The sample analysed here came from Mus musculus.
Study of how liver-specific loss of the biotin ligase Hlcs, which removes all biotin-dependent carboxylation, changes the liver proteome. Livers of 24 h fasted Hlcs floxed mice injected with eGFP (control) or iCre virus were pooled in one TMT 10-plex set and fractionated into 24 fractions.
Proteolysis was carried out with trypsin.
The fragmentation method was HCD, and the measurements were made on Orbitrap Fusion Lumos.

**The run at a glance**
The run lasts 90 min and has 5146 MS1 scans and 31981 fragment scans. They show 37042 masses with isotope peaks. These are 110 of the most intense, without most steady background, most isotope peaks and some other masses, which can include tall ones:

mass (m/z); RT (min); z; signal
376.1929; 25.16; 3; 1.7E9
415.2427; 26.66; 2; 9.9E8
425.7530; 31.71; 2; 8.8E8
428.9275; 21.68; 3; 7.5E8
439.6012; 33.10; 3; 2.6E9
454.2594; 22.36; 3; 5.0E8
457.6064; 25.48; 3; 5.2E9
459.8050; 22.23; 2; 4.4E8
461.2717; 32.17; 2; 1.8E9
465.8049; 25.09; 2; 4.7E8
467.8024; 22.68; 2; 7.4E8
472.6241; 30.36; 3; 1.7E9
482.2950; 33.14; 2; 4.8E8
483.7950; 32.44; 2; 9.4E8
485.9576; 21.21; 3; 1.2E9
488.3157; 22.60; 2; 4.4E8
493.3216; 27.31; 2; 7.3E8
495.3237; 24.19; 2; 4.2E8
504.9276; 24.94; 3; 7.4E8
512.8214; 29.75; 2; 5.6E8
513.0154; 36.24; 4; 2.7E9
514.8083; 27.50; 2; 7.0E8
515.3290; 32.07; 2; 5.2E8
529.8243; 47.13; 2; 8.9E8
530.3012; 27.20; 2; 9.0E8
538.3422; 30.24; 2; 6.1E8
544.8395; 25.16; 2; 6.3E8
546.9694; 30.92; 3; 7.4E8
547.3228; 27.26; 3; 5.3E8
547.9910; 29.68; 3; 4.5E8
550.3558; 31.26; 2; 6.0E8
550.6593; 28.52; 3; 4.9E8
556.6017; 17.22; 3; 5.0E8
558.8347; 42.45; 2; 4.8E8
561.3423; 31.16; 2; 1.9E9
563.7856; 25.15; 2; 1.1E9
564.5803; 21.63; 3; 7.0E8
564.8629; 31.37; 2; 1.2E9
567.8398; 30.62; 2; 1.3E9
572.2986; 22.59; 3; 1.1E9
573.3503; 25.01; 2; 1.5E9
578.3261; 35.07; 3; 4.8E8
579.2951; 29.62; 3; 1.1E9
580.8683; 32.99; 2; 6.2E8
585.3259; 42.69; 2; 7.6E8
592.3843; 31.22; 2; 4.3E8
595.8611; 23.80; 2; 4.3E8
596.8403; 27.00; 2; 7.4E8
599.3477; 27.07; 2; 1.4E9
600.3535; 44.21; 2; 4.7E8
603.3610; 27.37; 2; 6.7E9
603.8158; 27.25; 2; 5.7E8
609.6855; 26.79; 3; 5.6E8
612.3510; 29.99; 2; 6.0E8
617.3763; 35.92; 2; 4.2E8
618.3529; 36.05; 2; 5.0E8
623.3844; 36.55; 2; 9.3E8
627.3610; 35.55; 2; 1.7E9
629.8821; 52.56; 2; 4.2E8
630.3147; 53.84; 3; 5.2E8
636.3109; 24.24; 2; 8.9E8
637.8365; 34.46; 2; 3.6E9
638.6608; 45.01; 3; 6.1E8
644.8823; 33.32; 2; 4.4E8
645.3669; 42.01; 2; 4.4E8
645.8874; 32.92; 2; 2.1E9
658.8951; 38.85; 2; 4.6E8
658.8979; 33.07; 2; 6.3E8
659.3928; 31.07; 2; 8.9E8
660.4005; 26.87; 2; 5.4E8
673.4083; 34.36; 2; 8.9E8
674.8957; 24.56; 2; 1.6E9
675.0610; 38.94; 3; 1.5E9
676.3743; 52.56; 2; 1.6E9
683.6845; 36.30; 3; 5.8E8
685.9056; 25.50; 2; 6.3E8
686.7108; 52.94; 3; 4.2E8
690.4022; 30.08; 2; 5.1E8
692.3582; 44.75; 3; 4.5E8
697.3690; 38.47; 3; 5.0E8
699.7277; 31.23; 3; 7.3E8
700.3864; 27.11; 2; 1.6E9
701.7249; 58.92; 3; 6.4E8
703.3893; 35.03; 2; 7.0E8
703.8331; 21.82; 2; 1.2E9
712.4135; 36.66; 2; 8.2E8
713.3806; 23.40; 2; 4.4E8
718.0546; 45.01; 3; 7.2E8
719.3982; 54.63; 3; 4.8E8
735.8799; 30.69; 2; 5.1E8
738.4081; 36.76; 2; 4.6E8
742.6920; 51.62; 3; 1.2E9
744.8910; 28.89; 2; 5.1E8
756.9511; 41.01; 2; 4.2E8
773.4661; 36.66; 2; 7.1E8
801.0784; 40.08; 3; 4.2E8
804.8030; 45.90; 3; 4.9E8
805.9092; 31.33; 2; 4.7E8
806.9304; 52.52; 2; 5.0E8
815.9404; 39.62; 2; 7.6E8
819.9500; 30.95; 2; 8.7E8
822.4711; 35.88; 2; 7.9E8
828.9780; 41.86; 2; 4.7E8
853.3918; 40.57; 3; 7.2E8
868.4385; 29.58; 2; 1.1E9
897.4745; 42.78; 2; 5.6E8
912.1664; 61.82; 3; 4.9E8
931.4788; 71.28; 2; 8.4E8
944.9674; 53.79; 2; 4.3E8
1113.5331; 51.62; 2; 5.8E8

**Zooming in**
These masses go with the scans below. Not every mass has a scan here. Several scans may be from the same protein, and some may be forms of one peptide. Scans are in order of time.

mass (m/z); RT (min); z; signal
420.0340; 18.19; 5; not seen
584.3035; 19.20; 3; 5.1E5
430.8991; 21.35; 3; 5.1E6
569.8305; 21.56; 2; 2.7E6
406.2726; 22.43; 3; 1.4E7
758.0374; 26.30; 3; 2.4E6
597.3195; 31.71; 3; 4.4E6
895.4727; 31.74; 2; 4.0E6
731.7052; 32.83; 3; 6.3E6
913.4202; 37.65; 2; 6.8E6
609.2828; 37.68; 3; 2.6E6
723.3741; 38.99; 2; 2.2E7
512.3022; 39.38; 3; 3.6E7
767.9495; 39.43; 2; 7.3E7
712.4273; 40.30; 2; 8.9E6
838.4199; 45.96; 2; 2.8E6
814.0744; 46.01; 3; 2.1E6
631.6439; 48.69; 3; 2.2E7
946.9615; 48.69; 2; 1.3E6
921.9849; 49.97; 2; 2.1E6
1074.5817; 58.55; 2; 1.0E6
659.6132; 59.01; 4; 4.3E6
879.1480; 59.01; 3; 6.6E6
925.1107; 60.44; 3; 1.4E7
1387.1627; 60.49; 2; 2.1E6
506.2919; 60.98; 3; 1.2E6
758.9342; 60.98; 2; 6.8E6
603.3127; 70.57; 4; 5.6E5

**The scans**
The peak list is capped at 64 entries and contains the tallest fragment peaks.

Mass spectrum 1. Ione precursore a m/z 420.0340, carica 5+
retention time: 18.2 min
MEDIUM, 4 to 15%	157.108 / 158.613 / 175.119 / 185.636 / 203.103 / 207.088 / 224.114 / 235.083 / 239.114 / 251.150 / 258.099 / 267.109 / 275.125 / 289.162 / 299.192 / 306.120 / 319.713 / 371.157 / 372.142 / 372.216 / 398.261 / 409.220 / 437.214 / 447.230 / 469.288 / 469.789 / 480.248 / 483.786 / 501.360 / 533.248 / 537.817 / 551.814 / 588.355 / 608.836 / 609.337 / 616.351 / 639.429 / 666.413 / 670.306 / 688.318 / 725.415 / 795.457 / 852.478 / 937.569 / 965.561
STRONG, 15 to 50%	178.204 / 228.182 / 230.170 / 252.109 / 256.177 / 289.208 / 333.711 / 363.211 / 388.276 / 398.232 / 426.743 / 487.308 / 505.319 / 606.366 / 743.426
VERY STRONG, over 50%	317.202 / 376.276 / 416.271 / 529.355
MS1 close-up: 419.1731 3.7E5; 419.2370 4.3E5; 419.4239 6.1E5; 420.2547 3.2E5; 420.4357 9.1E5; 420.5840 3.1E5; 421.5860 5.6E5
Top hit: (tmt)-SVLHEGLHNHHTEK(tmt)
Certainty: 99%
Assigned peaks:
- int. HN-CO, 224.114
- whole tag, 230.170
- int. HT, 239.114
- int. LH, 251.150
- int. HN, 252.109
- int. HE, 267.109
- int. HH, 275.125
- a1+, 289.208
- b1+, 317.202
- b4++, 333.711
- y4-H2O++, 363.211
- y4++, 372.216
- y1+, 376.276
- a2+, 388.276
- b5++, 398.232
- b2-H2O+, 398.261
- b2+, 416.271
- b6++, 426.743
- int. LHEG, 437.214
- y2-H2O+, 487.308
- a3+, 501.360
- y2+, 505.319
- b3+, 529.355
- b8++, 551.814
- y3-H2O+, 588.355
- y3+, 606.366
- b9++, 608.836
- b9++ isotope, 609.337
- b4+, 666.413
- y4-H2O+, 725.415
- y4+, 743.426
- b5+, 795.457
- b6+, 852.478
- a7+, 937.569
- b7+, 965.561

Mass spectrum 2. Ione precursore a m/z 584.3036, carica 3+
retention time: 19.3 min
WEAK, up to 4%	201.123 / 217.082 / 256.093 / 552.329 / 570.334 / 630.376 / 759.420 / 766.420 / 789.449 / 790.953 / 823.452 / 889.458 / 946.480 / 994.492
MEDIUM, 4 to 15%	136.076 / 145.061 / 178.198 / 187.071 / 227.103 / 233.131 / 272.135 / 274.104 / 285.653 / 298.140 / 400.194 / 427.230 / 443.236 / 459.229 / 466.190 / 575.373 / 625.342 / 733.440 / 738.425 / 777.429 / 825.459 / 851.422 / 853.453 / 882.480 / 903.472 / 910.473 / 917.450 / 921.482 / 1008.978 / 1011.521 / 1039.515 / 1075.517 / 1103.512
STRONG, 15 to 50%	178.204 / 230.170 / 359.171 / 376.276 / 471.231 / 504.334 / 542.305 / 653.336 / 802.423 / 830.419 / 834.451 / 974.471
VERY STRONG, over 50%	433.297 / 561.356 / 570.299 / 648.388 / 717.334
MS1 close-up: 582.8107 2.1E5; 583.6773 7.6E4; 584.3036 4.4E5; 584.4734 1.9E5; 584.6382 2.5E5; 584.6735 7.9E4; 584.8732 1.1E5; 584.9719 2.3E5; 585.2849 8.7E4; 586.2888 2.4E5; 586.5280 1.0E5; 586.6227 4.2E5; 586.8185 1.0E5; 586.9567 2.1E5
Top hit: RDQAVM(ox)ISGESGAGK(tmt)
Certainty: 99%
Assigned peaks:
- int. SG, 145.061
- int. GE, 187.071
- int. IS, 201.123
- int. ES, 217.082
- whole tag, 230.170
- int. SGE-H2O, 256.093
- b2+, 272.135
- int. SGE, 274.104
- b5++, 285.653
- b6++, 359.171
- y1+, 376.276
- b3+, 400.194
- y2+, 433.297
- a4+, 443.236
- b8++, 459.229
- b4+, 471.231
- y3+, 504.334
- a5+, 542.305
- y4+, 561.356
- b5+, 570.299
- y5-H2O+, 630.376
- y5+, 648.388
- b6-CH4SO+, 653.336
- b6+, 717.334
- y6-H2O+, 759.420
- b7-CH4SO+, 766.420
- y6+, 777.429
- a7+, 802.423
- b7+, 830.419
- y7+, 834.451
- b8-CH4SO+, 853.453
- a8+, 889.458
- y8-H2O+, 903.472
- b9-CH4SO+, 910.473
- b8+, 917.450
- y8+, 921.482
- a9+, 946.480
- b9+, 974.471
- b10-CH4SO+, 1039.515
- a10+, 1075.517
- b10+, 1103.512

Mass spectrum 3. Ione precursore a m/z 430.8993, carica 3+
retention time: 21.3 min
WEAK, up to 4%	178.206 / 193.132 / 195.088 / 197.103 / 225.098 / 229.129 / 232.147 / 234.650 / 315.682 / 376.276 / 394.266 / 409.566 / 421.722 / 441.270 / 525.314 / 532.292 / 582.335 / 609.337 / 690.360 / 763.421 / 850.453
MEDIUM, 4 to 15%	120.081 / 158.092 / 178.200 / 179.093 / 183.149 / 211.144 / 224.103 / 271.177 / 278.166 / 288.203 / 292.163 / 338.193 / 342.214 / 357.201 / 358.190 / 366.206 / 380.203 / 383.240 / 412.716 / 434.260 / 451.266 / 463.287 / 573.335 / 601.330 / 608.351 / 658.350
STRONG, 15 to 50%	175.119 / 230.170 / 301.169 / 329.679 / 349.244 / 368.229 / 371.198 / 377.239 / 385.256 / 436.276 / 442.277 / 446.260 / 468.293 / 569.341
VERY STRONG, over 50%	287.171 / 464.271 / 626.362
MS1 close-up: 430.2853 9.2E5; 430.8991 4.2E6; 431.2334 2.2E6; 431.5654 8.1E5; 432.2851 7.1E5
Top hit: (tmt)-FSHGTM(ox)PLR
Certainty: 99%
Assigned peaks:
- imm(F), 120.081
- y1-NH3+, 158.092
- y1+, 175.119
- int. PL-CO, 183.149
- y3++, 193.132
- int. HG, 195.088
- int. SH-CO, 197.103
- int. PL, 211.144
- int. SH, 225.098
- whole tag, 230.170
- y2-NH3+, 271.177
- y2+, 288.203
- b3-H2O++, 292.163
- b3++, 301.169
- b4++, 329.679
- a1+, 349.244
- y3-NH3+, 368.229
- b5-H2O++, 371.198
- b1+, 377.239
- b5++, 380.203
- y3+, 385.256
- prec-CH4SO+++, 409.566
- a2+, 436.276
- b2-H2O+, 446.260
- b2+, 464.271
- y4-CH4SO+, 468.293
- y4+, 532.292
- y5-CH4SO+, 569.341
- a3+, 573.335
- b3+, 601.330
- y6-CH4SO+, 626.362
- b4+, 658.350
- y6+, 690.360
- y7-CH4SO+, 763.421
- y8-CH4SO+, 850.453

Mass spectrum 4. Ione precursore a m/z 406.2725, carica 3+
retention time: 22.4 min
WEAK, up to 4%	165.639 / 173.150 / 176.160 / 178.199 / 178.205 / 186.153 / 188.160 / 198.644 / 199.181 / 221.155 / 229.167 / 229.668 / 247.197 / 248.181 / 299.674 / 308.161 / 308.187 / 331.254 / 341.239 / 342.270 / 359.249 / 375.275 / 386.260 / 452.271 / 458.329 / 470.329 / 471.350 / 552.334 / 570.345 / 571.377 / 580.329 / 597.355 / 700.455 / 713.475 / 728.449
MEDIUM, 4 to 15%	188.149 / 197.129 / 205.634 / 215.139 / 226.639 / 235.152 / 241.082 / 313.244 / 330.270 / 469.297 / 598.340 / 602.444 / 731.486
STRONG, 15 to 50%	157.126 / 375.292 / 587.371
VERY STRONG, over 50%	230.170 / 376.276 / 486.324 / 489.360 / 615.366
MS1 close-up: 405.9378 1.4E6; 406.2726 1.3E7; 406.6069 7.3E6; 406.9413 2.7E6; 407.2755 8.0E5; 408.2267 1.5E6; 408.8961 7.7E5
Top hit: (tmt)-QLGSILK(tmt)
Certainty: 60%
Assigned peaks:
- whole tag, 230.170
- y1-NH3+, 359.249
- y1+, 376.276
- y2-H2O+, 471.350
- y2+, 489.360
- a4+, 587.371
- b4-H2O+, 597.355
- b4-NH3+, 598.340
- y3+, 602.444
- b4+, 615.366
- a5+, 700.455
- b5+, 728.449

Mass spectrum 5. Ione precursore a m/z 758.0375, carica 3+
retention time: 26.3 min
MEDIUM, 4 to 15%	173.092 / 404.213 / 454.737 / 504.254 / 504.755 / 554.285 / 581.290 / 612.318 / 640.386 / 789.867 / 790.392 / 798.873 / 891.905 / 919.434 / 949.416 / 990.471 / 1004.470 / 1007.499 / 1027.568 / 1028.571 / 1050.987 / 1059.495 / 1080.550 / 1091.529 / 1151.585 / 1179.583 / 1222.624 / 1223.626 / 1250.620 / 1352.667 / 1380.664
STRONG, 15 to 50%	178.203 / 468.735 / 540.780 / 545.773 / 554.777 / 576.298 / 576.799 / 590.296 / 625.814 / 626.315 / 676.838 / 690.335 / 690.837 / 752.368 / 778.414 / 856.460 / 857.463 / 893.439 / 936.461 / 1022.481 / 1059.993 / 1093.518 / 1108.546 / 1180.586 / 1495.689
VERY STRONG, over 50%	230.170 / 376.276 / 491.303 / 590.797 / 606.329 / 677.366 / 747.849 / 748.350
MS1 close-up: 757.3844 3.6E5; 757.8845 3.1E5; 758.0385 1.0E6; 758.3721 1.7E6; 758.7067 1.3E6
Top hit: (tmt)-YREEEATAAEDTADDK(tmt)
Certainty: 99%
Assigned peaks:
- int. AT, 173.092
- whole tag, 230.170
- y1+, 376.276
- b4++, 404.213
- b5++, 468.735
- y2+, 491.303
- b6++, 504.254
- b6++ isotope, 504.755
- b7-H2O++, 545.773
- b7++, 554.777
- b8-H2O++, 581.290
- b8++, 590.296
- b8++ isotope, 590.797
- y3+, 606.329
- b9++, 625.814
- b9++ isotope, 626.315
- y4+, 677.366
- b10++, 690.335
- b11++, 747.849
- b11++ isotope, 748.350
- prec-NH3+++, 752.368
- y5+, 778.414
- b4-NH3+, 790.392
- y6+, 893.439
- b5-NH3+, 919.434
- b5+, 936.461
- b6-NH3+, 990.471
- y7-H2O+, 1004.470
- b6+, 1007.499
- y7+, 1022.481
- a7+, 1080.550
- b7-NH3+, 1091.529
- y8+, 1093.518
- b7+, 1108.546
- a8+, 1151.585
- b8+, 1179.583
- b8+ isotope, 1180.586
- a9+, 1222.624
- a9+ isotope, 1223.626
- b9+, 1250.620

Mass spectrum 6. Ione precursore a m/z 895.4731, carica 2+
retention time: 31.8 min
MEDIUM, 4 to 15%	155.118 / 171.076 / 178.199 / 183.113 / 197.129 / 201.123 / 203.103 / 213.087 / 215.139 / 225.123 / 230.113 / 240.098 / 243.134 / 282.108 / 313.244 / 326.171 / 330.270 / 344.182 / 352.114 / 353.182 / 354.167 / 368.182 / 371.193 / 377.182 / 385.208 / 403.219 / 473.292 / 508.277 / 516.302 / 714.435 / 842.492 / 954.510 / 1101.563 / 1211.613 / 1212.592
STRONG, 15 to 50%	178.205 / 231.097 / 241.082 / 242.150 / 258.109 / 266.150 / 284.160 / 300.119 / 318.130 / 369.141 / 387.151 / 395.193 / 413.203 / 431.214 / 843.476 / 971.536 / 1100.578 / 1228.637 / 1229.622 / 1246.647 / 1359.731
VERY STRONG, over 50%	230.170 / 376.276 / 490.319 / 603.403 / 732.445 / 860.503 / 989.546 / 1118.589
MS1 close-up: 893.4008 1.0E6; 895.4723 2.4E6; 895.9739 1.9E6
Top hit: LSTELQEEQELNK(tmt)
Certainty: 99%
Assigned peaks:
- b2-H2O+, 183.113
- b2+, 201.123
- int. TE-CO, 203.103
- int. TE-H2O, 213.087
- int. EL-CO, 215.139
- int. EL-H2O, 225.123
- int. QE-CO, 230.113
- whole tag, 230.170
- int. TE, 231.097
- int. QE-H2O, 240.098
- int. LQ, 242.150
- int. EL, 243.134
- int. QE, 258.109
- b3-H2O+, 284.160
- int. STE-H2O, 300.119
- int. STE, 318.130
- int. TEL-H2O, 326.171
- int. TEL, 344.182
- int. ELQ-H2O, 353.182
- int. QEE-H2O, 369.141
- int. ELQ, 371.193
- y1+, 376.276
- int. QEE, 387.151
- a4+, 403.219
- b4-H2O+, 413.203
- b4+, 431.214
- y2-NH3+, 473.292
- y2+, 490.319
- y3+, 603.403
- y4-H2O+, 714.435
- y4+, 732.445
- y5-H2O+, 842.492
- y5-NH3+, 843.476
- y5+, 860.503
- y6-H2O+, 971.536
- y6+, 989.546
- y7-H2O+, 1100.578
- y7-NH3+, 1101.563
- y7+, 1118.589
- y8-H2O+, 1228.637
- y8-NH3+, 1229.622
- y8+, 1246.647
- y9+, 1359.731

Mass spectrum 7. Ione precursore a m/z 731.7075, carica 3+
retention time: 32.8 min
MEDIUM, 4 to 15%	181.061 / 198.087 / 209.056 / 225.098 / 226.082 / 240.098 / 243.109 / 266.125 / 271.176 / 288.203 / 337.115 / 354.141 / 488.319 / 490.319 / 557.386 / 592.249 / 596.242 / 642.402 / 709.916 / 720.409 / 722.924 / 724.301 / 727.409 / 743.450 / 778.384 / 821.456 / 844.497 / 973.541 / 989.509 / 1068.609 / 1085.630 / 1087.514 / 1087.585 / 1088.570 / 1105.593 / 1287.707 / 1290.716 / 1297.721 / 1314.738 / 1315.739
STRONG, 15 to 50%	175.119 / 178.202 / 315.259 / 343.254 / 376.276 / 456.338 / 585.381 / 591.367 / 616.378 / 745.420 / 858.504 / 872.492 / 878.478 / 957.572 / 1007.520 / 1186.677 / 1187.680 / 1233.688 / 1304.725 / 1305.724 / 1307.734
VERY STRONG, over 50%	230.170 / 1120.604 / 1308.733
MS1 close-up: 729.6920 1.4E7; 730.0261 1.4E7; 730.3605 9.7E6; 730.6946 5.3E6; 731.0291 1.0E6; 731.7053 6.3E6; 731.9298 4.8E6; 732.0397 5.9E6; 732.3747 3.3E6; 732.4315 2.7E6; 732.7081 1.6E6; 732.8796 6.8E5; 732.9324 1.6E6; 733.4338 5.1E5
Top hit: QNQQDQHQTQVLEQSILR
Certainty: 99%
Assigned peaks:
- y1+, 175.119
- b2-H2O+, 225.098
- b2-NH3+, 226.082
- b2+, 243.109
- y2-NH3+, 271.176
- y2+, 288.203
- b3-NH3+, 354.141
- y4+, 488.319
- b5-H2O+, 596.242
- y5+, 616.378
- b6-H2O+, 724.301
- y6-H2O+, 727.409
- y6+, 745.420
- y7+, 858.504
- y8+, 957.572
- y9-NH3+, 1068.609
- y9+, 1085.630
- y10+, 1186.677
- y10+ isotope, 1187.680
- y11-NH3+, 1297.721
- y11+, 1314.738
- y11+ isotope, 1315.739

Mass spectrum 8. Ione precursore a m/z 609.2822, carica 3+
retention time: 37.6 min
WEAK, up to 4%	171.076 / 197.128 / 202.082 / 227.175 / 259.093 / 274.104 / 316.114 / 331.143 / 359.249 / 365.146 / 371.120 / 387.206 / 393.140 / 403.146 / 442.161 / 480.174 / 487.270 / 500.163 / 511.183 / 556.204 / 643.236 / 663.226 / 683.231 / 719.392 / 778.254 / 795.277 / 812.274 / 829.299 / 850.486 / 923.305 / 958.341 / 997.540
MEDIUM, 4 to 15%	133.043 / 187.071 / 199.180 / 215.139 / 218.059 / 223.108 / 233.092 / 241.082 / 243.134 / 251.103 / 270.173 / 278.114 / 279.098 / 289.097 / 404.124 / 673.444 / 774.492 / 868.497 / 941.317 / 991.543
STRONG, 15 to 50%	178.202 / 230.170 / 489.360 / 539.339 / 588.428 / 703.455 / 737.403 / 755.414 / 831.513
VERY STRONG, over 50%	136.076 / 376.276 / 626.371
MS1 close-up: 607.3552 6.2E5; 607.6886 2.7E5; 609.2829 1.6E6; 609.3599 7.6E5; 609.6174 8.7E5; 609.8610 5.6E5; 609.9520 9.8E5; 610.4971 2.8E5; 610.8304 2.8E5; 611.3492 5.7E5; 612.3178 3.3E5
Top hit: YDYNSGEELESYK(tmt)
Certainty: 99%
Assigned peaks:
- imm(Y), 136.076
- int. GE, 187.071
- int. NS, 202.082
- int. EL-CO, 215.139
- whole tag, 230.170
- int. EE-H2O, 241.082
- int. EL, 243.134
- a2+, 251.103
- int. EE, 259.093
- y2++, 270.173
- int. SGE, 274.104
- int. YN, 278.114
- b2+, 279.098
- int. GEE, 316.114
- y1-NH3+, 359.249
- int. YNS, 365.146
- y1+, 376.276
- int. DYN, 393.140
- int. SGEE, 403.146
- b3+, 442.161
- int. DYNS, 480.174
- y2+, 539.339
- b4+, 556.204
- y3+, 626.371
- b5+, 643.236
- b6-NH3+, 683.231
- y4-H2O+, 737.403
- y4+, 755.414
- b7-NH3+, 812.274
- b7+, 829.299
- y5-H2O+, 850.486
- y5+, 868.497
- b8-NH3+, 941.317
- b8+, 958.341
- y6+, 997.540

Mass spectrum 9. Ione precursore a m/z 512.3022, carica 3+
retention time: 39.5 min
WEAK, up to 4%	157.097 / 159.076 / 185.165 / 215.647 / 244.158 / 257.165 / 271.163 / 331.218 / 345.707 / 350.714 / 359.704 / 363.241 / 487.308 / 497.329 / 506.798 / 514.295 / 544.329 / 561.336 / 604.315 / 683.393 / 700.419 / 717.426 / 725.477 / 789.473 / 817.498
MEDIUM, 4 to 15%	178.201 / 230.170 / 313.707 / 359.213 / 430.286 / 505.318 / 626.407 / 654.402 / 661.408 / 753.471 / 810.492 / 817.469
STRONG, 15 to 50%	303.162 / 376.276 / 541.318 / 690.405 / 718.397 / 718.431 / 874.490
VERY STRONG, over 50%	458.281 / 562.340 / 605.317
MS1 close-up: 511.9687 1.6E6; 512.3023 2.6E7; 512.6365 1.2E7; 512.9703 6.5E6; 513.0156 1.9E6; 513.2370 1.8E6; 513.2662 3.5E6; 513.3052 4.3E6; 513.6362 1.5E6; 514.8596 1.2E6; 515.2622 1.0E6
Top hit: (tmt)-EVM(ox)IVGVGEK(tmt)
Certainty: 99%
Assigned peaks:
- int. VG, 157.097
- whole tag, 230.170
- y2-H2O++, 244.158
- a1+, 331.218
- y5-H2O++, 350.714
- b1+, 359.213
- y1+, 376.276
- a2+, 430.286
- b2+, 458.281
- y2-H2O+, 487.308
- y2+, 505.318
- b3-CH4SO+, 541.318
- y3-H2O+, 544.329
- y3+, 562.340
- b3+, 605.317
- b4-CH4SO+, 654.402
- y4+, 661.408
- a4+, 690.405
- y5-H2O+, 700.419
- b4+, 718.397
- y5+, 718.431
- b5-CH4SO+, 753.471
- a5+, 789.473
- b6-CH4SO+, 810.492
- b5+, 817.469
- y6+, 817.498
- b6+, 874.490

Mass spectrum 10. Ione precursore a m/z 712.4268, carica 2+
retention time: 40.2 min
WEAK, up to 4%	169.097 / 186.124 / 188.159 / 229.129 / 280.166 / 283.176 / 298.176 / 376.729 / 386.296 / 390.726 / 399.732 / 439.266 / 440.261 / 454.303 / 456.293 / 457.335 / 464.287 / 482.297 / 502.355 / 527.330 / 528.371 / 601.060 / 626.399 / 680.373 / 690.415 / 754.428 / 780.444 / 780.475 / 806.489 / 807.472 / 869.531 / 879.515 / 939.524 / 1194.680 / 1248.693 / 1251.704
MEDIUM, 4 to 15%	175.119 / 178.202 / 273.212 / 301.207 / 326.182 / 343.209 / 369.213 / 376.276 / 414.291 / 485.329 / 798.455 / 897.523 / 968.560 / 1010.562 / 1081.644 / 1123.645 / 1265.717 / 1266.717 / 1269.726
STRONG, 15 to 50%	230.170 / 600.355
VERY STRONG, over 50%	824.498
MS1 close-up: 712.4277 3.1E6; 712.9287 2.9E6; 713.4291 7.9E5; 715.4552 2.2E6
Top hit: (tmt)-ALADPTVALPAR
Certainty: 99%
Assigned peaks:
- int. PA, 169.097
- y1+, 175.119
- y2-NH3+, 229.129
- whole tag, 230.170
- a1+, 273.212
- int. PTV-H2O, 280.166
- int. PTV, 298.176
- b1+, 301.207
- y3-NH3+, 326.182
- y3+, 343.209
- int. PTVA, 369.213
- a2+, 386.296
- b2+, 414.291
- y4-NH3+, 439.266
- y4+, 456.293
- a3+, 457.335
- int. PTVAL, 482.297
- b3+, 485.329
- y5+, 527.330
- b4+, 600.355
- y6+, 626.399
- b6-H2O+, 780.444
- b6+, 798.455
- y8-H2O+, 806.489
- y8-NH3+, 807.472
- y8+, 824.498
- a7+, 869.531
- b7-H2O+, 879.515
- b7+, 897.523
- y9+, 939.524
- b8+, 968.560
- y10+, 1010.562
- b9+, 1081.644
- y11+, 1123.645

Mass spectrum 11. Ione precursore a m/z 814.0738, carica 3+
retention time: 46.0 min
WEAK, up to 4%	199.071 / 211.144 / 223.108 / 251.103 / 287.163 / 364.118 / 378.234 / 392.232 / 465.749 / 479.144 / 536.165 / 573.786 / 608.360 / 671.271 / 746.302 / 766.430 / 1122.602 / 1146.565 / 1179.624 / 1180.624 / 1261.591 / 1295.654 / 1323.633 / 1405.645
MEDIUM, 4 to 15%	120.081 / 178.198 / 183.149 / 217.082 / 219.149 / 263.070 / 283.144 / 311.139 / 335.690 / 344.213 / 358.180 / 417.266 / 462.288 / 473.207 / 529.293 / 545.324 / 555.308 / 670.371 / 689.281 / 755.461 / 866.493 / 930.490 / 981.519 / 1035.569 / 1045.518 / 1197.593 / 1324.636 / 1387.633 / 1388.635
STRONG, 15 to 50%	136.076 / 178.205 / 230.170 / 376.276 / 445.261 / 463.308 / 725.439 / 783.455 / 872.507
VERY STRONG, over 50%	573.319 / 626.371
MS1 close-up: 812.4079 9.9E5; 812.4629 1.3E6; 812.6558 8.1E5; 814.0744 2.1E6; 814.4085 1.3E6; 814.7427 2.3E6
Top hit: (tmt)-NTQPIM(ox)DTDGSYFVYSK(tmt)
Certainty: 99%
Assigned peaks:
- imm(F), 120.081
- imm(Y), 136.076
- int. PI-CO, 183.149
- int. DT-H2O, 199.071
- int. PI, 211.144
- int. DT, 217.082
- int. SY-CO, 223.108
- whole tag, 230.170
- int. SY, 251.103
- int. M(ox)D, 263.070
- int. YF-CO, 283.144
- int. YF, 311.139
- b1+, 344.213
- int. PIM(ox), 358.180
- int. M(ox)DT, 364.118
- y1+, 376.276
- a2+, 417.266
- b2+, 445.261
- y2+, 463.308
- int. PIM(ox)D, 473.207
- int. M(ox)DTD, 479.144
- a3+, 545.324
- b3-H2O+, 555.308
- b3+, 573.319
- y3-H2O+, 608.360
- y3+, 626.371
- b4+, 670.371
- int. PIM(ox)DTD, 689.281
- y4+, 725.439
- a5+, 755.461
- b5-NH3+, 766.430
- b5+, 783.455
- b6-CH4SO+, 866.493
- y5+, 872.507
- b6+, 930.490
- b7-CH4SO+, 981.519
- y6+, 1035.569
- b7+, 1045.518
- y7+, 1122.602
- b8+, 1146.565
- y8+, 1179.624
- y8+ isotope, 1180.624
- b9-CH4SO+, 1197.593
- b9+, 1261.591
- b11-H2O+, 1387.633
- b11-H2O+ isotope, 1388.635
- b11+, 1405.645

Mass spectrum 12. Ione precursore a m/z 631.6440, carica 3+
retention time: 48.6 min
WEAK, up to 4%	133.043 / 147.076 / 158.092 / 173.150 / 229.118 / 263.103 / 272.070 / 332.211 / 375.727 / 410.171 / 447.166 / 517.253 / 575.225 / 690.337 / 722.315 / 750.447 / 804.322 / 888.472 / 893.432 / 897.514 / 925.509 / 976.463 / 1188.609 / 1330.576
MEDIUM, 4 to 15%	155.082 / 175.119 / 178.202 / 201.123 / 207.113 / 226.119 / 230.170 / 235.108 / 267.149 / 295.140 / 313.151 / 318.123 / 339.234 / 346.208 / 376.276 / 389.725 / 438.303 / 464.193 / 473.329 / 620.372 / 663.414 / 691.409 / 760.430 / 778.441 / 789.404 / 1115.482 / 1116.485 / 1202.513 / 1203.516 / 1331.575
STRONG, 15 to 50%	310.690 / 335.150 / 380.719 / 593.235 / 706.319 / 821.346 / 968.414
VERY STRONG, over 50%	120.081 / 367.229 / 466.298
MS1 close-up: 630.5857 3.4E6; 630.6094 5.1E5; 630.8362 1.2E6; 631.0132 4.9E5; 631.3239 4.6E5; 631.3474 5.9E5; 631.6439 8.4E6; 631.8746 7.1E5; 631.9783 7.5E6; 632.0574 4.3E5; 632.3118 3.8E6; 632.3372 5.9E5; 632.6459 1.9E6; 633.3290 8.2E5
Top hit: (tmt)-HVPGASFFDIEEC(cam)R
Certainty: 99%
Assigned peaks:
- imm(F), 120.081
- imm(C(cam)), 133.043
- int. PG, 155.082
- y1-NH3+, 158.092
- y1+, 175.119
- int. DI-CO, 201.123
- int. SF-CO, 207.113
- int. PGA, 226.119
- int. DI, 229.118
- whole tag, 230.170
- int. SF, 235.108
- int. FD, 263.103
- b4++, 310.690
- int. PGAS, 313.151
- y2-NH3+, 318.123
- y2+, 335.150
- a1+, 339.234
- b5++, 346.208
- b1+, 367.229
- b6-H2O++, 380.719
- b6++, 389.725
- int. FFD, 410.171
- a2+, 438.303
- y3-NH3+, 447.166
- y3+, 464.193
- b2+, 466.298
- y4-H2O+, 575.225
- y4+, 593.235
- b4+, 620.372
- a5+, 663.414
- b5+, 691.409
- y5+, 706.319
- a6+, 750.447
- b6-H2O+, 760.430
- b6+, 778.441
- y6-NH3+, 804.322
- y6+, 821.346
- a7+, 897.514
- b7+, 925.509
- y7+, 968.414
- y8+, 1115.482
- y9+, 1202.513
- y11+, 1330.576

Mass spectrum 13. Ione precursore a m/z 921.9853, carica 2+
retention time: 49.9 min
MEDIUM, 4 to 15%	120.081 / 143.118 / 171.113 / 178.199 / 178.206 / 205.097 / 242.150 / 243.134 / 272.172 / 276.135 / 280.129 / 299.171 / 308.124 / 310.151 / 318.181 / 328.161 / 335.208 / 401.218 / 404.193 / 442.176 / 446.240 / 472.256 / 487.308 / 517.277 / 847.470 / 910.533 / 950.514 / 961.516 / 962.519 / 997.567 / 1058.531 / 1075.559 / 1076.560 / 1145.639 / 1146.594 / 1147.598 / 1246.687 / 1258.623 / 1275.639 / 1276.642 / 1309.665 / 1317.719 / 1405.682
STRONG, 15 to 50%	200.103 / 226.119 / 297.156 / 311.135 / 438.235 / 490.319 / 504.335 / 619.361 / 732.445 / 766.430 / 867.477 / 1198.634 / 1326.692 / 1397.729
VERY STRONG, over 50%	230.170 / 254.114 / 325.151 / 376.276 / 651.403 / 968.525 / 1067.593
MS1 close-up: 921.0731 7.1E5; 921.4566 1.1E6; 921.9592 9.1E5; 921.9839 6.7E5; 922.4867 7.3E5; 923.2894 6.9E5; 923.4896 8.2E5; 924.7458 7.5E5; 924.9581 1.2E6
Top hit: FGIQAQMVTTDFQK(tmt)
Certainty: 99%
Assigned peaks:
- imm(F), 120.081
- int. GI-CO, 143.118
- int. GI, 171.113
- int. QA, 200.103
- b2+, 205.097
- whole tag, 230.170
- int. IQ, 242.150
- int. FQ, 276.135
- int. GIQ, 299.171
- b3+, 318.181
- int. QAQ, 328.161
- y1+, 376.276
- b4+, 446.240
- y2-NH3+, 487.308
- y2+, 504.335
- b5+, 517.277
- y3+, 651.403
- y4+, 766.430
- y5+, 867.477
- y6-H2O+, 950.514
- y6+, 968.525
- y7+, 1067.593
- y8+, 1198.634
- y9-NH3+, 1309.665
- y9+, 1326.692
- y10+, 1397.729

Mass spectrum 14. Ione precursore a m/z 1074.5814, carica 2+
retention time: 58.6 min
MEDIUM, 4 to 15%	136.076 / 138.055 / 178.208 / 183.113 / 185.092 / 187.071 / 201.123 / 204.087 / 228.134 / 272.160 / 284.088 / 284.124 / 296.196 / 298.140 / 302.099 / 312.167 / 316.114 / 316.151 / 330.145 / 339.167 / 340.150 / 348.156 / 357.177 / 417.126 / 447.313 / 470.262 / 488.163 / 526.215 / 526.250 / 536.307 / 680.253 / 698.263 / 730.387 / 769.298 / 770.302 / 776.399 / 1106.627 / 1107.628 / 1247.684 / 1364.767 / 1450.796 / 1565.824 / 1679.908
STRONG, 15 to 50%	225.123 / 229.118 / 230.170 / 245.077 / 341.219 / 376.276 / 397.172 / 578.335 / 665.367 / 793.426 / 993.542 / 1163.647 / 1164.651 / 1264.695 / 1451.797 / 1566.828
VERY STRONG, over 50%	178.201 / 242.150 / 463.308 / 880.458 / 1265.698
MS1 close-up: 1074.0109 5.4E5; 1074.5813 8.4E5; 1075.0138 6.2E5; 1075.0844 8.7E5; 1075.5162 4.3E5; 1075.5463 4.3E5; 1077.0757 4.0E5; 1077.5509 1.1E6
Top hit: LQVELDSVTGLLSQSDSK(tmt)
Certainty: 99%
Assigned peaks:
- int. VT-H2O, 183.113
- int. VT, 201.123
- b2-NH3+, 225.123
- int. QV, 228.134
- int. VE, 229.118
- whole tag, 230.170
- b2+, 242.150
- int. TGL, 272.160
- int. LDS-H2O, 298.140
- int. LDS, 316.151
- int. QVE-H2O, 339.167
- b3+, 341.219
- int. QVE, 357.177
- y1+, 376.276
- y2+, 463.308
- b4+, 470.262
- y3+, 578.335
- y4+, 665.367
- y5-NH3+, 776.399
- y5+, 793.426
- y6+, 880.458
- y7+, 993.542
- y8+, 1106.627
- y8+ isotope, 1107.628
- y9+, 1163.647
- y9+ isotope, 1164.651
- y10+, 1264.695
- y10+ isotope, 1265.698
- y12+, 1450.796
- y13+, 1565.824

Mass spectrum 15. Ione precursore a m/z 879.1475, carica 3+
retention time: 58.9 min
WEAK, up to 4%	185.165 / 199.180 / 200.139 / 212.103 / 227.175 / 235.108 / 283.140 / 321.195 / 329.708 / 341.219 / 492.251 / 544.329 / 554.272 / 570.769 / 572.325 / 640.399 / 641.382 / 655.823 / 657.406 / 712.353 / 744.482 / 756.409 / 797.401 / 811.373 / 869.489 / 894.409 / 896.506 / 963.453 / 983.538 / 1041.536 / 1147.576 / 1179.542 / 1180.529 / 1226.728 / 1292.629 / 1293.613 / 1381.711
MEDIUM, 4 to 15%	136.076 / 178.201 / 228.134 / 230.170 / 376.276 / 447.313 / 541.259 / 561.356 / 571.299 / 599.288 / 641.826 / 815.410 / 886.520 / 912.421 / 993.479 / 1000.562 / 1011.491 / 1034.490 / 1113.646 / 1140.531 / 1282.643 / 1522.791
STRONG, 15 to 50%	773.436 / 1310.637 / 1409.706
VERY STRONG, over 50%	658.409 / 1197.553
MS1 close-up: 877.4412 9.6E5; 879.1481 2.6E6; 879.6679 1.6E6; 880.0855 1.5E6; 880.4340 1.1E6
Top hit: YALNHPDTVEGLVLINIDPNAK(tmt)
Certainty: 99%
Assigned peaks:
- imm(Y), 136.076
- int. LI-CO, 199.180
- int. LN-CO, 200.139
- int. PN, 212.103
- int. LI, 227.175
- int. LN, 228.134
- whole tag, 230.170
- b2+, 235.108
- int. PNA, 283.140
- y4-NH3++, 321.195
- y4++, 329.708
- int. LIN, 341.219
- y1+, 376.276
- y2+, 447.313
- y3-NH3+, 544.329
- y3+, 561.356
- b10++, 570.769
- a5+, 571.299
- b5+, 599.288
- y4-H2O+, 640.399
- y4-NH3+, 641.382
- b12++, 655.823
- y4+, 658.409
- y5-NH3+, 756.409
- y5+, 773.436
- b7+, 811.373
- y6-NH3+, 869.489
- y6+, 886.520
- b8-H2O+, 894.409
- b8+, 912.421
- y7-NH3+, 983.538
- b9-H2O+, 993.479
- y7+, 1000.562
- b9+, 1011.491
- y8+, 1113.646
- b10+, 1140.531
- b11-H2O+, 1179.542
- b11-NH3+, 1180.529
- b11+, 1197.553
- y9+, 1226.728
- a12+, 1282.643
- b12-H2O+, 1292.629
- b12-NH3+, 1293.613
- b12+, 1310.637
- a13+, 1381.711
- b13+, 1409.706
- b14+, 1522.791

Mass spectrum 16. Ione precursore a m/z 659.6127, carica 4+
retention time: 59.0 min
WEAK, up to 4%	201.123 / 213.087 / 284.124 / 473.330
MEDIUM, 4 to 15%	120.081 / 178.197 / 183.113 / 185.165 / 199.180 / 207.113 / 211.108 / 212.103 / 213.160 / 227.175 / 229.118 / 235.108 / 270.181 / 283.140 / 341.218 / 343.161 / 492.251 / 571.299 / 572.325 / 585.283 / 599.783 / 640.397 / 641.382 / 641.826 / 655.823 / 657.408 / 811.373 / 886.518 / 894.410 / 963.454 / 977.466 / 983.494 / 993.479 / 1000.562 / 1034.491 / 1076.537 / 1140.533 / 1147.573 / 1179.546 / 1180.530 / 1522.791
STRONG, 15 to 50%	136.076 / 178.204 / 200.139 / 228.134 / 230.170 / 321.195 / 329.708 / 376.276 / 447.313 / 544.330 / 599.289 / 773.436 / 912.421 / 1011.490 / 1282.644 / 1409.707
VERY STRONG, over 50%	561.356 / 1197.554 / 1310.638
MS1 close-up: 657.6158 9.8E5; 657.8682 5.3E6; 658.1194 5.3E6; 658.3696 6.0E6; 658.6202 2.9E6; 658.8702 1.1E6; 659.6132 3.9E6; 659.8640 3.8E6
Same neutral mass as scan 15, at another charge and at about the same time. Recurring here: that scan's b14+, y1+, y2+, y3+, y4++, y5+, y6+ and y7+.
Top hit: YALNHPDTVEGLVLINIDPNAK(tmt)
Certainty: 99%
Assigned peaks:
- imm(Y), 136.076
- int. TV-H2O, 183.113
- int. LV-CO, 185.165
- int. LI-CO, 199.180
- int. LN-CO, 200.139
- int. TV, 201.123
- a2+, 207.113
- int. VE-H2O, 211.108
- int. PN, 212.103
- int. PD, 213.087
- int. LV, 213.160
- int. LI, 227.175
- int. LN, 228.134
- int. VE, 229.118
- whole tag, 230.170
- b2+, 235.108
- int. GLV, 270.181
- int. PNA, 283.140
- y4-NH3++, 321.195
- y4++, 329.708
- int. LIN, 341.218
- int. NID, 343.161
- y1+, 376.276
- y2+, 447.313
- y3-NH3+, 544.330
- y3+, 561.356
- a5+, 571.299
- b5+, 599.289
- y4-H2O+, 640.397
- y4-NH3+, 641.382
- b12++, 655.823
- y5+, 773.436
- b7+, 811.373
- y6+, 886.518
- b8-H2O+, 894.410
- b8+, 912.421
- a9+, 983.494
- b9-H2O+, 993.479
- y7+, 1000.562
- b9+, 1011.490
- b10+, 1140.533
- b11-H2O+, 1179.546
- b11-NH3+, 1180.530
- b11+, 1197.554
- a12+, 1282.644
- b12+, 1310.638
- b13+, 1409.707
- b14+, 1522.791

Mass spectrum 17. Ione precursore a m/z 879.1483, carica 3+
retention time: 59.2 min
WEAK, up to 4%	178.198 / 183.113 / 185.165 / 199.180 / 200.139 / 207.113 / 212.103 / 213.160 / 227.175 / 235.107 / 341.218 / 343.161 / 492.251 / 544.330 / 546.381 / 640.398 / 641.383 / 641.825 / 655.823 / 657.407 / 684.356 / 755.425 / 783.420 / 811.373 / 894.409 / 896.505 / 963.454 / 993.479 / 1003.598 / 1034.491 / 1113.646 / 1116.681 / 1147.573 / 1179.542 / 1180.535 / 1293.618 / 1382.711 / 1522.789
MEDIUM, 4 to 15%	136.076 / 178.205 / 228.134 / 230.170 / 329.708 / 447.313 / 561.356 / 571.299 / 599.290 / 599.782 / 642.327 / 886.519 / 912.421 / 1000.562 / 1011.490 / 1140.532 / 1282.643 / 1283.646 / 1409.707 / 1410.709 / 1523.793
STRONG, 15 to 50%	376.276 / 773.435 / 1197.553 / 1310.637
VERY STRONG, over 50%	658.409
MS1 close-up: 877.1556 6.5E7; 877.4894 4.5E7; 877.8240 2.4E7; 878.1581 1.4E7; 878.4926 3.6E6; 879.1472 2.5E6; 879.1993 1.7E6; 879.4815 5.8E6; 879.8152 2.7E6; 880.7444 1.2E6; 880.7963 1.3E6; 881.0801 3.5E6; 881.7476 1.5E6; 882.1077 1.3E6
The same neutral mass as scan 16, at another charge and at about the same time. Shared peaks include scan 16's b14+, y1+, y2+, y3+, y4++, y5+, y6+ and y7+.
Top hit: YALNHPDTVEGLVLINIDPNAK(tmt)
Certainty: 99%
Assigned peaks:
- imm(Y), 136.076
- int. LV-CO, 185.165
- int. LI-CO, 199.180
- int. LN-CO, 200.139
- a2+, 207.113
- int. PN, 212.103
- int. LV, 213.160
- int. LI, 227.175
- int. LN, 228.134
- whole tag, 230.170
- b2+, 235.107
- y4++, 329.708
- int. LIN, 341.218
- int. NID, 343.161
- y1+, 376.276
- y2+, 447.313
- y3-NH3+, 544.330
- y3+, 561.356
- a5+, 571.299
- b5+, 599.290
- y4-H2O+, 640.398
- y4-NH3+, 641.383
- b12++, 655.823
- y4+, 658.409
- y5-H2O+, 755.425
- y5+, 773.435
- b7+, 811.373
- y6+, 886.519
- b8-H2O+, 894.409
- b8+, 912.421
- b9-H2O+, 993.479
- y7+, 1000.562
- b9+, 1011.490
- y8+, 1113.646
- b10+, 1140.532
- b11-H2O+, 1179.542
- b11-NH3+, 1180.535
- b11+, 1197.553
- a12+, 1282.643
- a12+ isotope, 1283.646
- b12-NH3+, 1293.618
- b12+, 1310.637
- b13+, 1409.707
- b13+ isotope, 1410.709
- b14+, 1522.789
- b14+ isotope, 1523.793

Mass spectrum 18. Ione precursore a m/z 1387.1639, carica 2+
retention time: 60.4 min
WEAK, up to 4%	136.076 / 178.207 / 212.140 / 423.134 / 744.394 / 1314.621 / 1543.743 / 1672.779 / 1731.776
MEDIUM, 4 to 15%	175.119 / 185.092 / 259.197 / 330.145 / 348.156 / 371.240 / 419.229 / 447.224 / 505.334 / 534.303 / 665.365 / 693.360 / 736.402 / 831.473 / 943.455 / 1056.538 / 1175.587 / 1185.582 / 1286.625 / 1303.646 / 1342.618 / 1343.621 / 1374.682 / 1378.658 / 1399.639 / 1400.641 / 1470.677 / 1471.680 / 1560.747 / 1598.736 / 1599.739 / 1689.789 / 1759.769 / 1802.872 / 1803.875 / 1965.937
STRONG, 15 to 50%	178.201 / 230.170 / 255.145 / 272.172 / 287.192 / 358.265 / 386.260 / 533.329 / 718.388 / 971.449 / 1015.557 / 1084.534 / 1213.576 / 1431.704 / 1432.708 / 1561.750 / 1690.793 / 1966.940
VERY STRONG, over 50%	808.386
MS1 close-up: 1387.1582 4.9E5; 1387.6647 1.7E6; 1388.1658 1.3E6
Top hit: (tmt)-GVFC(cam)DYLEEGAQC(cam)PSLPSYVPR
Certainty: 99%
Assigned peaks:
- imm(Y), 136.076
- y1+, 175.119
- int. PS, 185.092
- whole tag, 230.170
- y2-NH3+, 255.145
- a1+, 259.197
- y2+, 272.172
- b1+, 287.192
- int. PSY-H2O, 330.145
- int. PSY, 348.156
- a2+, 358.265
- y3+, 371.240
- b2+, 386.260
- int. FC(cam)D, 423.134
- int. PSYV, 447.224
- a3+, 505.334
- b3+, 533.329
- y4+, 534.303
- a4+, 665.365
- b4+, 693.360
- y6+, 718.388
- b5+, 808.386
- y7+, 831.473
- a6+, 943.455
- b6+, 971.449
- y9+, 1015.557
- a7+, 1056.538
- b7+, 1084.534
- y10+, 1175.587
- a8+, 1185.582
- b8+, 1213.576
- y11-NH3+, 1286.625
- y11+, 1303.646
- a9+, 1314.621
- b9+, 1342.618
- b9+ isotope, 1343.621
- y12+, 1374.682
- prec-NH3++, 1378.658
- b10+, 1399.639
- b10+ isotope, 1400.641
- y13+, 1431.704
- y13+ isotope, 1432.708
- b11+, 1470.677
- b11+ isotope, 1471.680
- y14+, 1560.747
- y14+ isotope, 1561.750
- b12+, 1598.736
- b12+ isotope, 1599.739
- y15+, 1689.789
- y15+ isotope, 1690.793
- y16+, 1802.872
- y17+, 1965.937
- y17+ isotope, 1966.940

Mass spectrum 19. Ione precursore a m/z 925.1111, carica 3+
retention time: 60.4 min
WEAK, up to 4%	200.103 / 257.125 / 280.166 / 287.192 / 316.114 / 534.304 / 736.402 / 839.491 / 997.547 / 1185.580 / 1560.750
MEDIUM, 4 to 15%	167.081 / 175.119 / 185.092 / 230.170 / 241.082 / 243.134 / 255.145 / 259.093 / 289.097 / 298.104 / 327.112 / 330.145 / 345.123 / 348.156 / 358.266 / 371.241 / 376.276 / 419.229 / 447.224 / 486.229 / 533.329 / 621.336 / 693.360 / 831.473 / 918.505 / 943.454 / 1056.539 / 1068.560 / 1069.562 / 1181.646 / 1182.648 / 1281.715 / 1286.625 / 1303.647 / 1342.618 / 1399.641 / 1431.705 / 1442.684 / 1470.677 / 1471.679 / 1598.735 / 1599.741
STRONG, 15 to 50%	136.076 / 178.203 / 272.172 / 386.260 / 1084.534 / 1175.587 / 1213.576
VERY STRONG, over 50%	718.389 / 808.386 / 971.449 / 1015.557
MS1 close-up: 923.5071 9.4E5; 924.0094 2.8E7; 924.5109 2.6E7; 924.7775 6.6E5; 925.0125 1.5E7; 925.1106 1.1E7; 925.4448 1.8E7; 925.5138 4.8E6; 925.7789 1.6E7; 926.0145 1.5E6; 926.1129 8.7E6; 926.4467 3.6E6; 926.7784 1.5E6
Same neutral mass as scan 18, at another charge and at about the same time. Recurring here: scan 18's y4+, y6+, y7+, y9+, y10+, y11+, y13+ and y14+.
Top hit: (tmt)-GVFC(cam)DYLEEGAQC(cam)PSLPSYVPR
Certainty: 99%
Assigned peaks:
- imm(Y), 136.076
- int. PS-H2O, 167.081
- y1+, 175.119
- int. PS, 185.092
- int. AQ, 200.103
- whole tag, 230.170
- int. EE-H2O, 241.082
- int. LE, 243.134
- y2-NH3+, 255.145
- int. GAQ, 257.125
- int. EE, 259.093
- y2+, 272.172
- b1+, 287.192
- int. QC(cam), 289.097
- int. EEG-H2O, 298.104
- int. EEG, 316.114
- int. C(cam)PS-H2O, 327.112
- int. PSY-H2O, 330.145
- int. C(cam)PS, 345.123
- int. PSY, 348.156
- a2+, 358.266
- y3+, 371.241
- b2+, 386.260
- int. PSYV, 447.224
- b3+, 533.329
- y4+, 534.304
- y5+, 621.336
- b4+, 693.360
- y6+, 718.389
- b5+, 808.386
- y7+, 831.473
- y8+, 918.505
- a6+, 943.454
- b6+, 971.449
- y9-H2O+, 997.547
- y9+, 1015.557
- a7+, 1056.539
- b7+, 1084.534
- y10+, 1175.587
- a8+, 1185.580
- b8+, 1213.576
- y11-NH3+, 1286.625
- y11+, 1303.647
- b9+, 1342.618
- b10+, 1399.641
- y13+, 1431.705
- a11+, 1442.684
- b11+, 1470.677
- b11+ isotope, 1471.679
- y14+, 1560.750
- b12+, 1598.735
- b12+ isotope, 1599.741

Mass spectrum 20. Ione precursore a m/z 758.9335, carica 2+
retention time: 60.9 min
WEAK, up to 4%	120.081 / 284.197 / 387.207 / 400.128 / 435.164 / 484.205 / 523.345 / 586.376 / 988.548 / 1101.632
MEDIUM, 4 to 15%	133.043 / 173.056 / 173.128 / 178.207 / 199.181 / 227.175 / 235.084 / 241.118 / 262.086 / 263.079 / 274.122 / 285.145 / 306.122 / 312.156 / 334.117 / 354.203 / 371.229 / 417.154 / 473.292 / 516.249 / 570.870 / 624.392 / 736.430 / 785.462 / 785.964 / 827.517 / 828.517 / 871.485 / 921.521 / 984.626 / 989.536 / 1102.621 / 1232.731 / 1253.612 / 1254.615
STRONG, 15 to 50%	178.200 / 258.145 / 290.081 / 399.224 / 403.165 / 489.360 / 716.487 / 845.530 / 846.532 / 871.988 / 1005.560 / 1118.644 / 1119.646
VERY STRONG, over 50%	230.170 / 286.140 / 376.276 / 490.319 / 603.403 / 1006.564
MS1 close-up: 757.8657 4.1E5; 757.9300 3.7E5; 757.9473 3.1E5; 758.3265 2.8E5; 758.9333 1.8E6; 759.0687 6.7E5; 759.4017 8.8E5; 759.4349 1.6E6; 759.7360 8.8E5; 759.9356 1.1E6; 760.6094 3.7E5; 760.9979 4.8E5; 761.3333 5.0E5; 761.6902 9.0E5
Top hit: DGIILC(cam)ELINK(tmt)
Certainty: 99%
Assigned peaks:
- imm(C(cam)), 133.043
- b2+, 173.056
- int. II-CO, 199.181
- int. II, 227.175
- whole tag, 230.170
- a3+, 258.145
- int. C(cam)E-CO, 262.086
- int. LC(cam), 274.122
- int. GII, 284.197
- b3+, 286.140
- int. C(cam)E, 290.081
- a4+, 371.229
- y1+, 376.276
- int. ILC(cam), 387.207
- b4+, 399.224
- int. LC(cam)E, 403.165
- y2-NH3+, 473.292
- y2+, 490.319
- int. ILC(cam)E, 516.249
- y3-NH3+, 586.376
- y3+, 603.403
- y4+, 716.487
- y5-H2O+, 827.517
- y5+, 845.530
- y6+, 1005.560
- y7+, 1118.644

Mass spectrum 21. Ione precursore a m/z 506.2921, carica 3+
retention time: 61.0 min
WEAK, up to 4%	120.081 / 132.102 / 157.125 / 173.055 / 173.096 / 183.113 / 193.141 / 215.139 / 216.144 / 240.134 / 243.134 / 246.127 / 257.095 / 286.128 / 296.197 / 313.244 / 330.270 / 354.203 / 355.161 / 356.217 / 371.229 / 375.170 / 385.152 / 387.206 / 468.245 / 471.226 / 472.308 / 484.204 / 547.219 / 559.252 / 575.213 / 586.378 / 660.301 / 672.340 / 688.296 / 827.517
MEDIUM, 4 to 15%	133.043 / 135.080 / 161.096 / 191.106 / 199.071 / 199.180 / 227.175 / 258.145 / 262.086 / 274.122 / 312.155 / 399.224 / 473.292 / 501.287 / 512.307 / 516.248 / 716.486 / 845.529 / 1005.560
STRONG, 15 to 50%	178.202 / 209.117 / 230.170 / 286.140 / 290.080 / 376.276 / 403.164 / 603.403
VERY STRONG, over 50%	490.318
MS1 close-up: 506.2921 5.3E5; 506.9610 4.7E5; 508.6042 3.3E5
Same neutral mass as scan 20, in a different charge state and at about the same time. Recurring here: scan 20's b3+, b4+, y1+, y2+, y3+, y4+, y5+ and y6+.
Top hit: DGIILC(cam)ELINK(tmt)
Certainty: 99%
Assigned peaks:
- imm(C(cam)), 133.043
- b2+, 173.055
- int. II-CO, 199.180
- int. EL-CO, 215.139
- int. II, 227.175
- whole tag, 230.170
- int. EL, 243.134
- int. LC(cam)-CO, 246.127
- a3+, 258.145
- int. C(cam)E-CO, 262.086
- int. LC(cam), 274.122
- b3+, 286.140
- int. C(cam)E, 290.080
- int. ELI, 356.217
- a4+, 371.229
- y1+, 376.276
- int. LC(cam)E-H2O, 385.152
- int. ILC(cam), 387.206
- b4+, 399.224
- int. LC(cam)E, 403.164
- y2-H2O+, 472.308
- y2-NH3+, 473.292
- y2+, 490.318
- b5+, 512.307
- int. ILC(cam)E, 516.248
- y3-NH3+, 586.378
- y3+, 603.403
- b6+, 672.340
- y4+, 716.486
- y5-H2O+, 827.517
- y5+, 845.529
- y6+, 1005.560

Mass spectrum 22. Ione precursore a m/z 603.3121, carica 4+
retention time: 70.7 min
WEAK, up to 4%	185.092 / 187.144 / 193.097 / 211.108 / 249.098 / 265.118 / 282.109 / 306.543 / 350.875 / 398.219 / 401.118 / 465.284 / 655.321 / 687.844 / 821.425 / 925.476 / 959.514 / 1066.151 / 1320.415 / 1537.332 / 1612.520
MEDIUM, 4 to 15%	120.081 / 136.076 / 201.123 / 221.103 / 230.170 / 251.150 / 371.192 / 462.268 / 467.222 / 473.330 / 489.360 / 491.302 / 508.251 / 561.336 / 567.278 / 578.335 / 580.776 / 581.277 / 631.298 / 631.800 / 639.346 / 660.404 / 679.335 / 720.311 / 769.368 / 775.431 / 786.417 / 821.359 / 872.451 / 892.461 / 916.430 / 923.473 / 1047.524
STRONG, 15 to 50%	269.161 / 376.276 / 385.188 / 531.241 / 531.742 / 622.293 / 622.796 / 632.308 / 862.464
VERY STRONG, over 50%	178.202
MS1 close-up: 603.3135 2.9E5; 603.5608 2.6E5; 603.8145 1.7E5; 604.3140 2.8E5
Top hit: (tmt)-ESGEHYEVTLLHFLQEHL
Certainty: 99%
Assigned peaks:
- imm(F), 120.081
- imm(Y), 136.076
- whole tag, 230.170
- y2-H2O+, 251.150
- y2+, 269.161
- int. LQE, 371.192
- b5++, 385.188
- int. LHF, 398.219
- int. TLLH, 465.284
- y4-H2O+, 508.251
- b7++, 531.241
- b7++ isotope, 531.742
- b8++, 580.776
- b9-H2O++, 622.293
- b9-H2O++ isotope, 622.796
- b9++, 631.298
- b9++ isotope, 631.800
- b4+, 632.308
- y5+, 639.346
- b10++, 687.844
- b5+, 769.368
- y6+, 786.417
- y7+, 923.473

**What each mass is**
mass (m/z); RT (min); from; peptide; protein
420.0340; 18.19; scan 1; (tmt)-SVLHEGLHNHHTEK(tmt); Anti-H5N1 hemagglutinin monoclonal anitbody H5M9 heavy chain (U5LP42)
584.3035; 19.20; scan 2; RDQAVM(ox)ISGESGAGK(tmt); Myo1c
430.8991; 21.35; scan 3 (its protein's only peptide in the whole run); (tmt)-FSHGTM(ox)PLR; Tecr (rests on one peptide)
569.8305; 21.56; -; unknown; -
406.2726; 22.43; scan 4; (tmt)-QLGSILK(tmt) (uncertain); -
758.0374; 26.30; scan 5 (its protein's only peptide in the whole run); (tmt)-YREEEATAAEDTADDK(tmt); Ctnnbl1 (rests on one peptide)
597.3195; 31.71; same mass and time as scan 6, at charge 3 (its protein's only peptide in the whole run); LSTELQEEQELNK(tmt); Brap (rests on one peptide)
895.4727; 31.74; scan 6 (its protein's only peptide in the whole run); LSTELQEEQELNK(tmt); Brap (rests on one peptide)
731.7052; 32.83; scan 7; QNQQDQHQTQVLEQSILR; Palmd
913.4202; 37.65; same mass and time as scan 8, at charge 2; YDYNSGEELESYK(tmt); Strap
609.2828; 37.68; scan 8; YDYNSGEELESYK(tmt); Strap
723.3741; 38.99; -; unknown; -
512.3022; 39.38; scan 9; (tmt)-EVM(ox)IVGVGEK(tmt); Atp5f1c
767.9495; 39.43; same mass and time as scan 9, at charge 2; (tmt)-EVM(ox)IVGVGEK(tmt); Atp5f1c
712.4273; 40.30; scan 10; (tmt)-ALADPTVALPAR; Slc29a1
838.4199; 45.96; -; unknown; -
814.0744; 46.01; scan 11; (tmt)-NTQPIM(ox)DTDGSYFVYSK(tmt); Anti-H5N1 hemagglutinin monoclonal anitbody H5M9 heavy chain (U5LP42)
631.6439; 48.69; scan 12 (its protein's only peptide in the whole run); (tmt)-HVPGASFFDIEEC(cam)R; Tst (rests on one peptide)
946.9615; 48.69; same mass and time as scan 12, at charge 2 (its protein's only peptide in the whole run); (tmt)-HVPGASFFDIEEC(cam)R; Tst (rests on one peptide)
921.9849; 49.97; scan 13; FGIQAQMVTTDFQK(tmt); Psmb3
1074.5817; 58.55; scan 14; LQVELDSVTGLLSQSDSK(tmt); Myh9
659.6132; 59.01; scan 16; YALNHPDTVEGLVLINIDPNAK(tmt); Ndrg2
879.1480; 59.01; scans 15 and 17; YALNHPDTVEGLVLINIDPNAK(tmt); Ndrg2
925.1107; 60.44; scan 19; (tmt)-GVFC(cam)DYLEEGAQC(cam)PSLPSYVPR; Ugt1a9
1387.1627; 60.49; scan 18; (tmt)-GVFC(cam)DYLEEGAQC(cam)PSLPSYVPR; Ugt1a9
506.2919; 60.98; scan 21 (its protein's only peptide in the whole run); DGIILC(cam)ELINK(tmt); Cnn3 (rests on one peptide)
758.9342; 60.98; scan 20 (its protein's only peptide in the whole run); DGIILC(cam)ELINK(tmt); Cnn3 (rests on one peptide)
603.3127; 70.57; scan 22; (tmt)-ESGEHYEVTLLHFLQEHL; Dpp9

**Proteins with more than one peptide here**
- Scans 1 and 11: 2 peptides of Anti-H5N1 hemagglutinin monoclonal anitbody H5M9 heavy chain (U5LP42). These scans cover residues 409-425 and 442-455 of its 463 residues.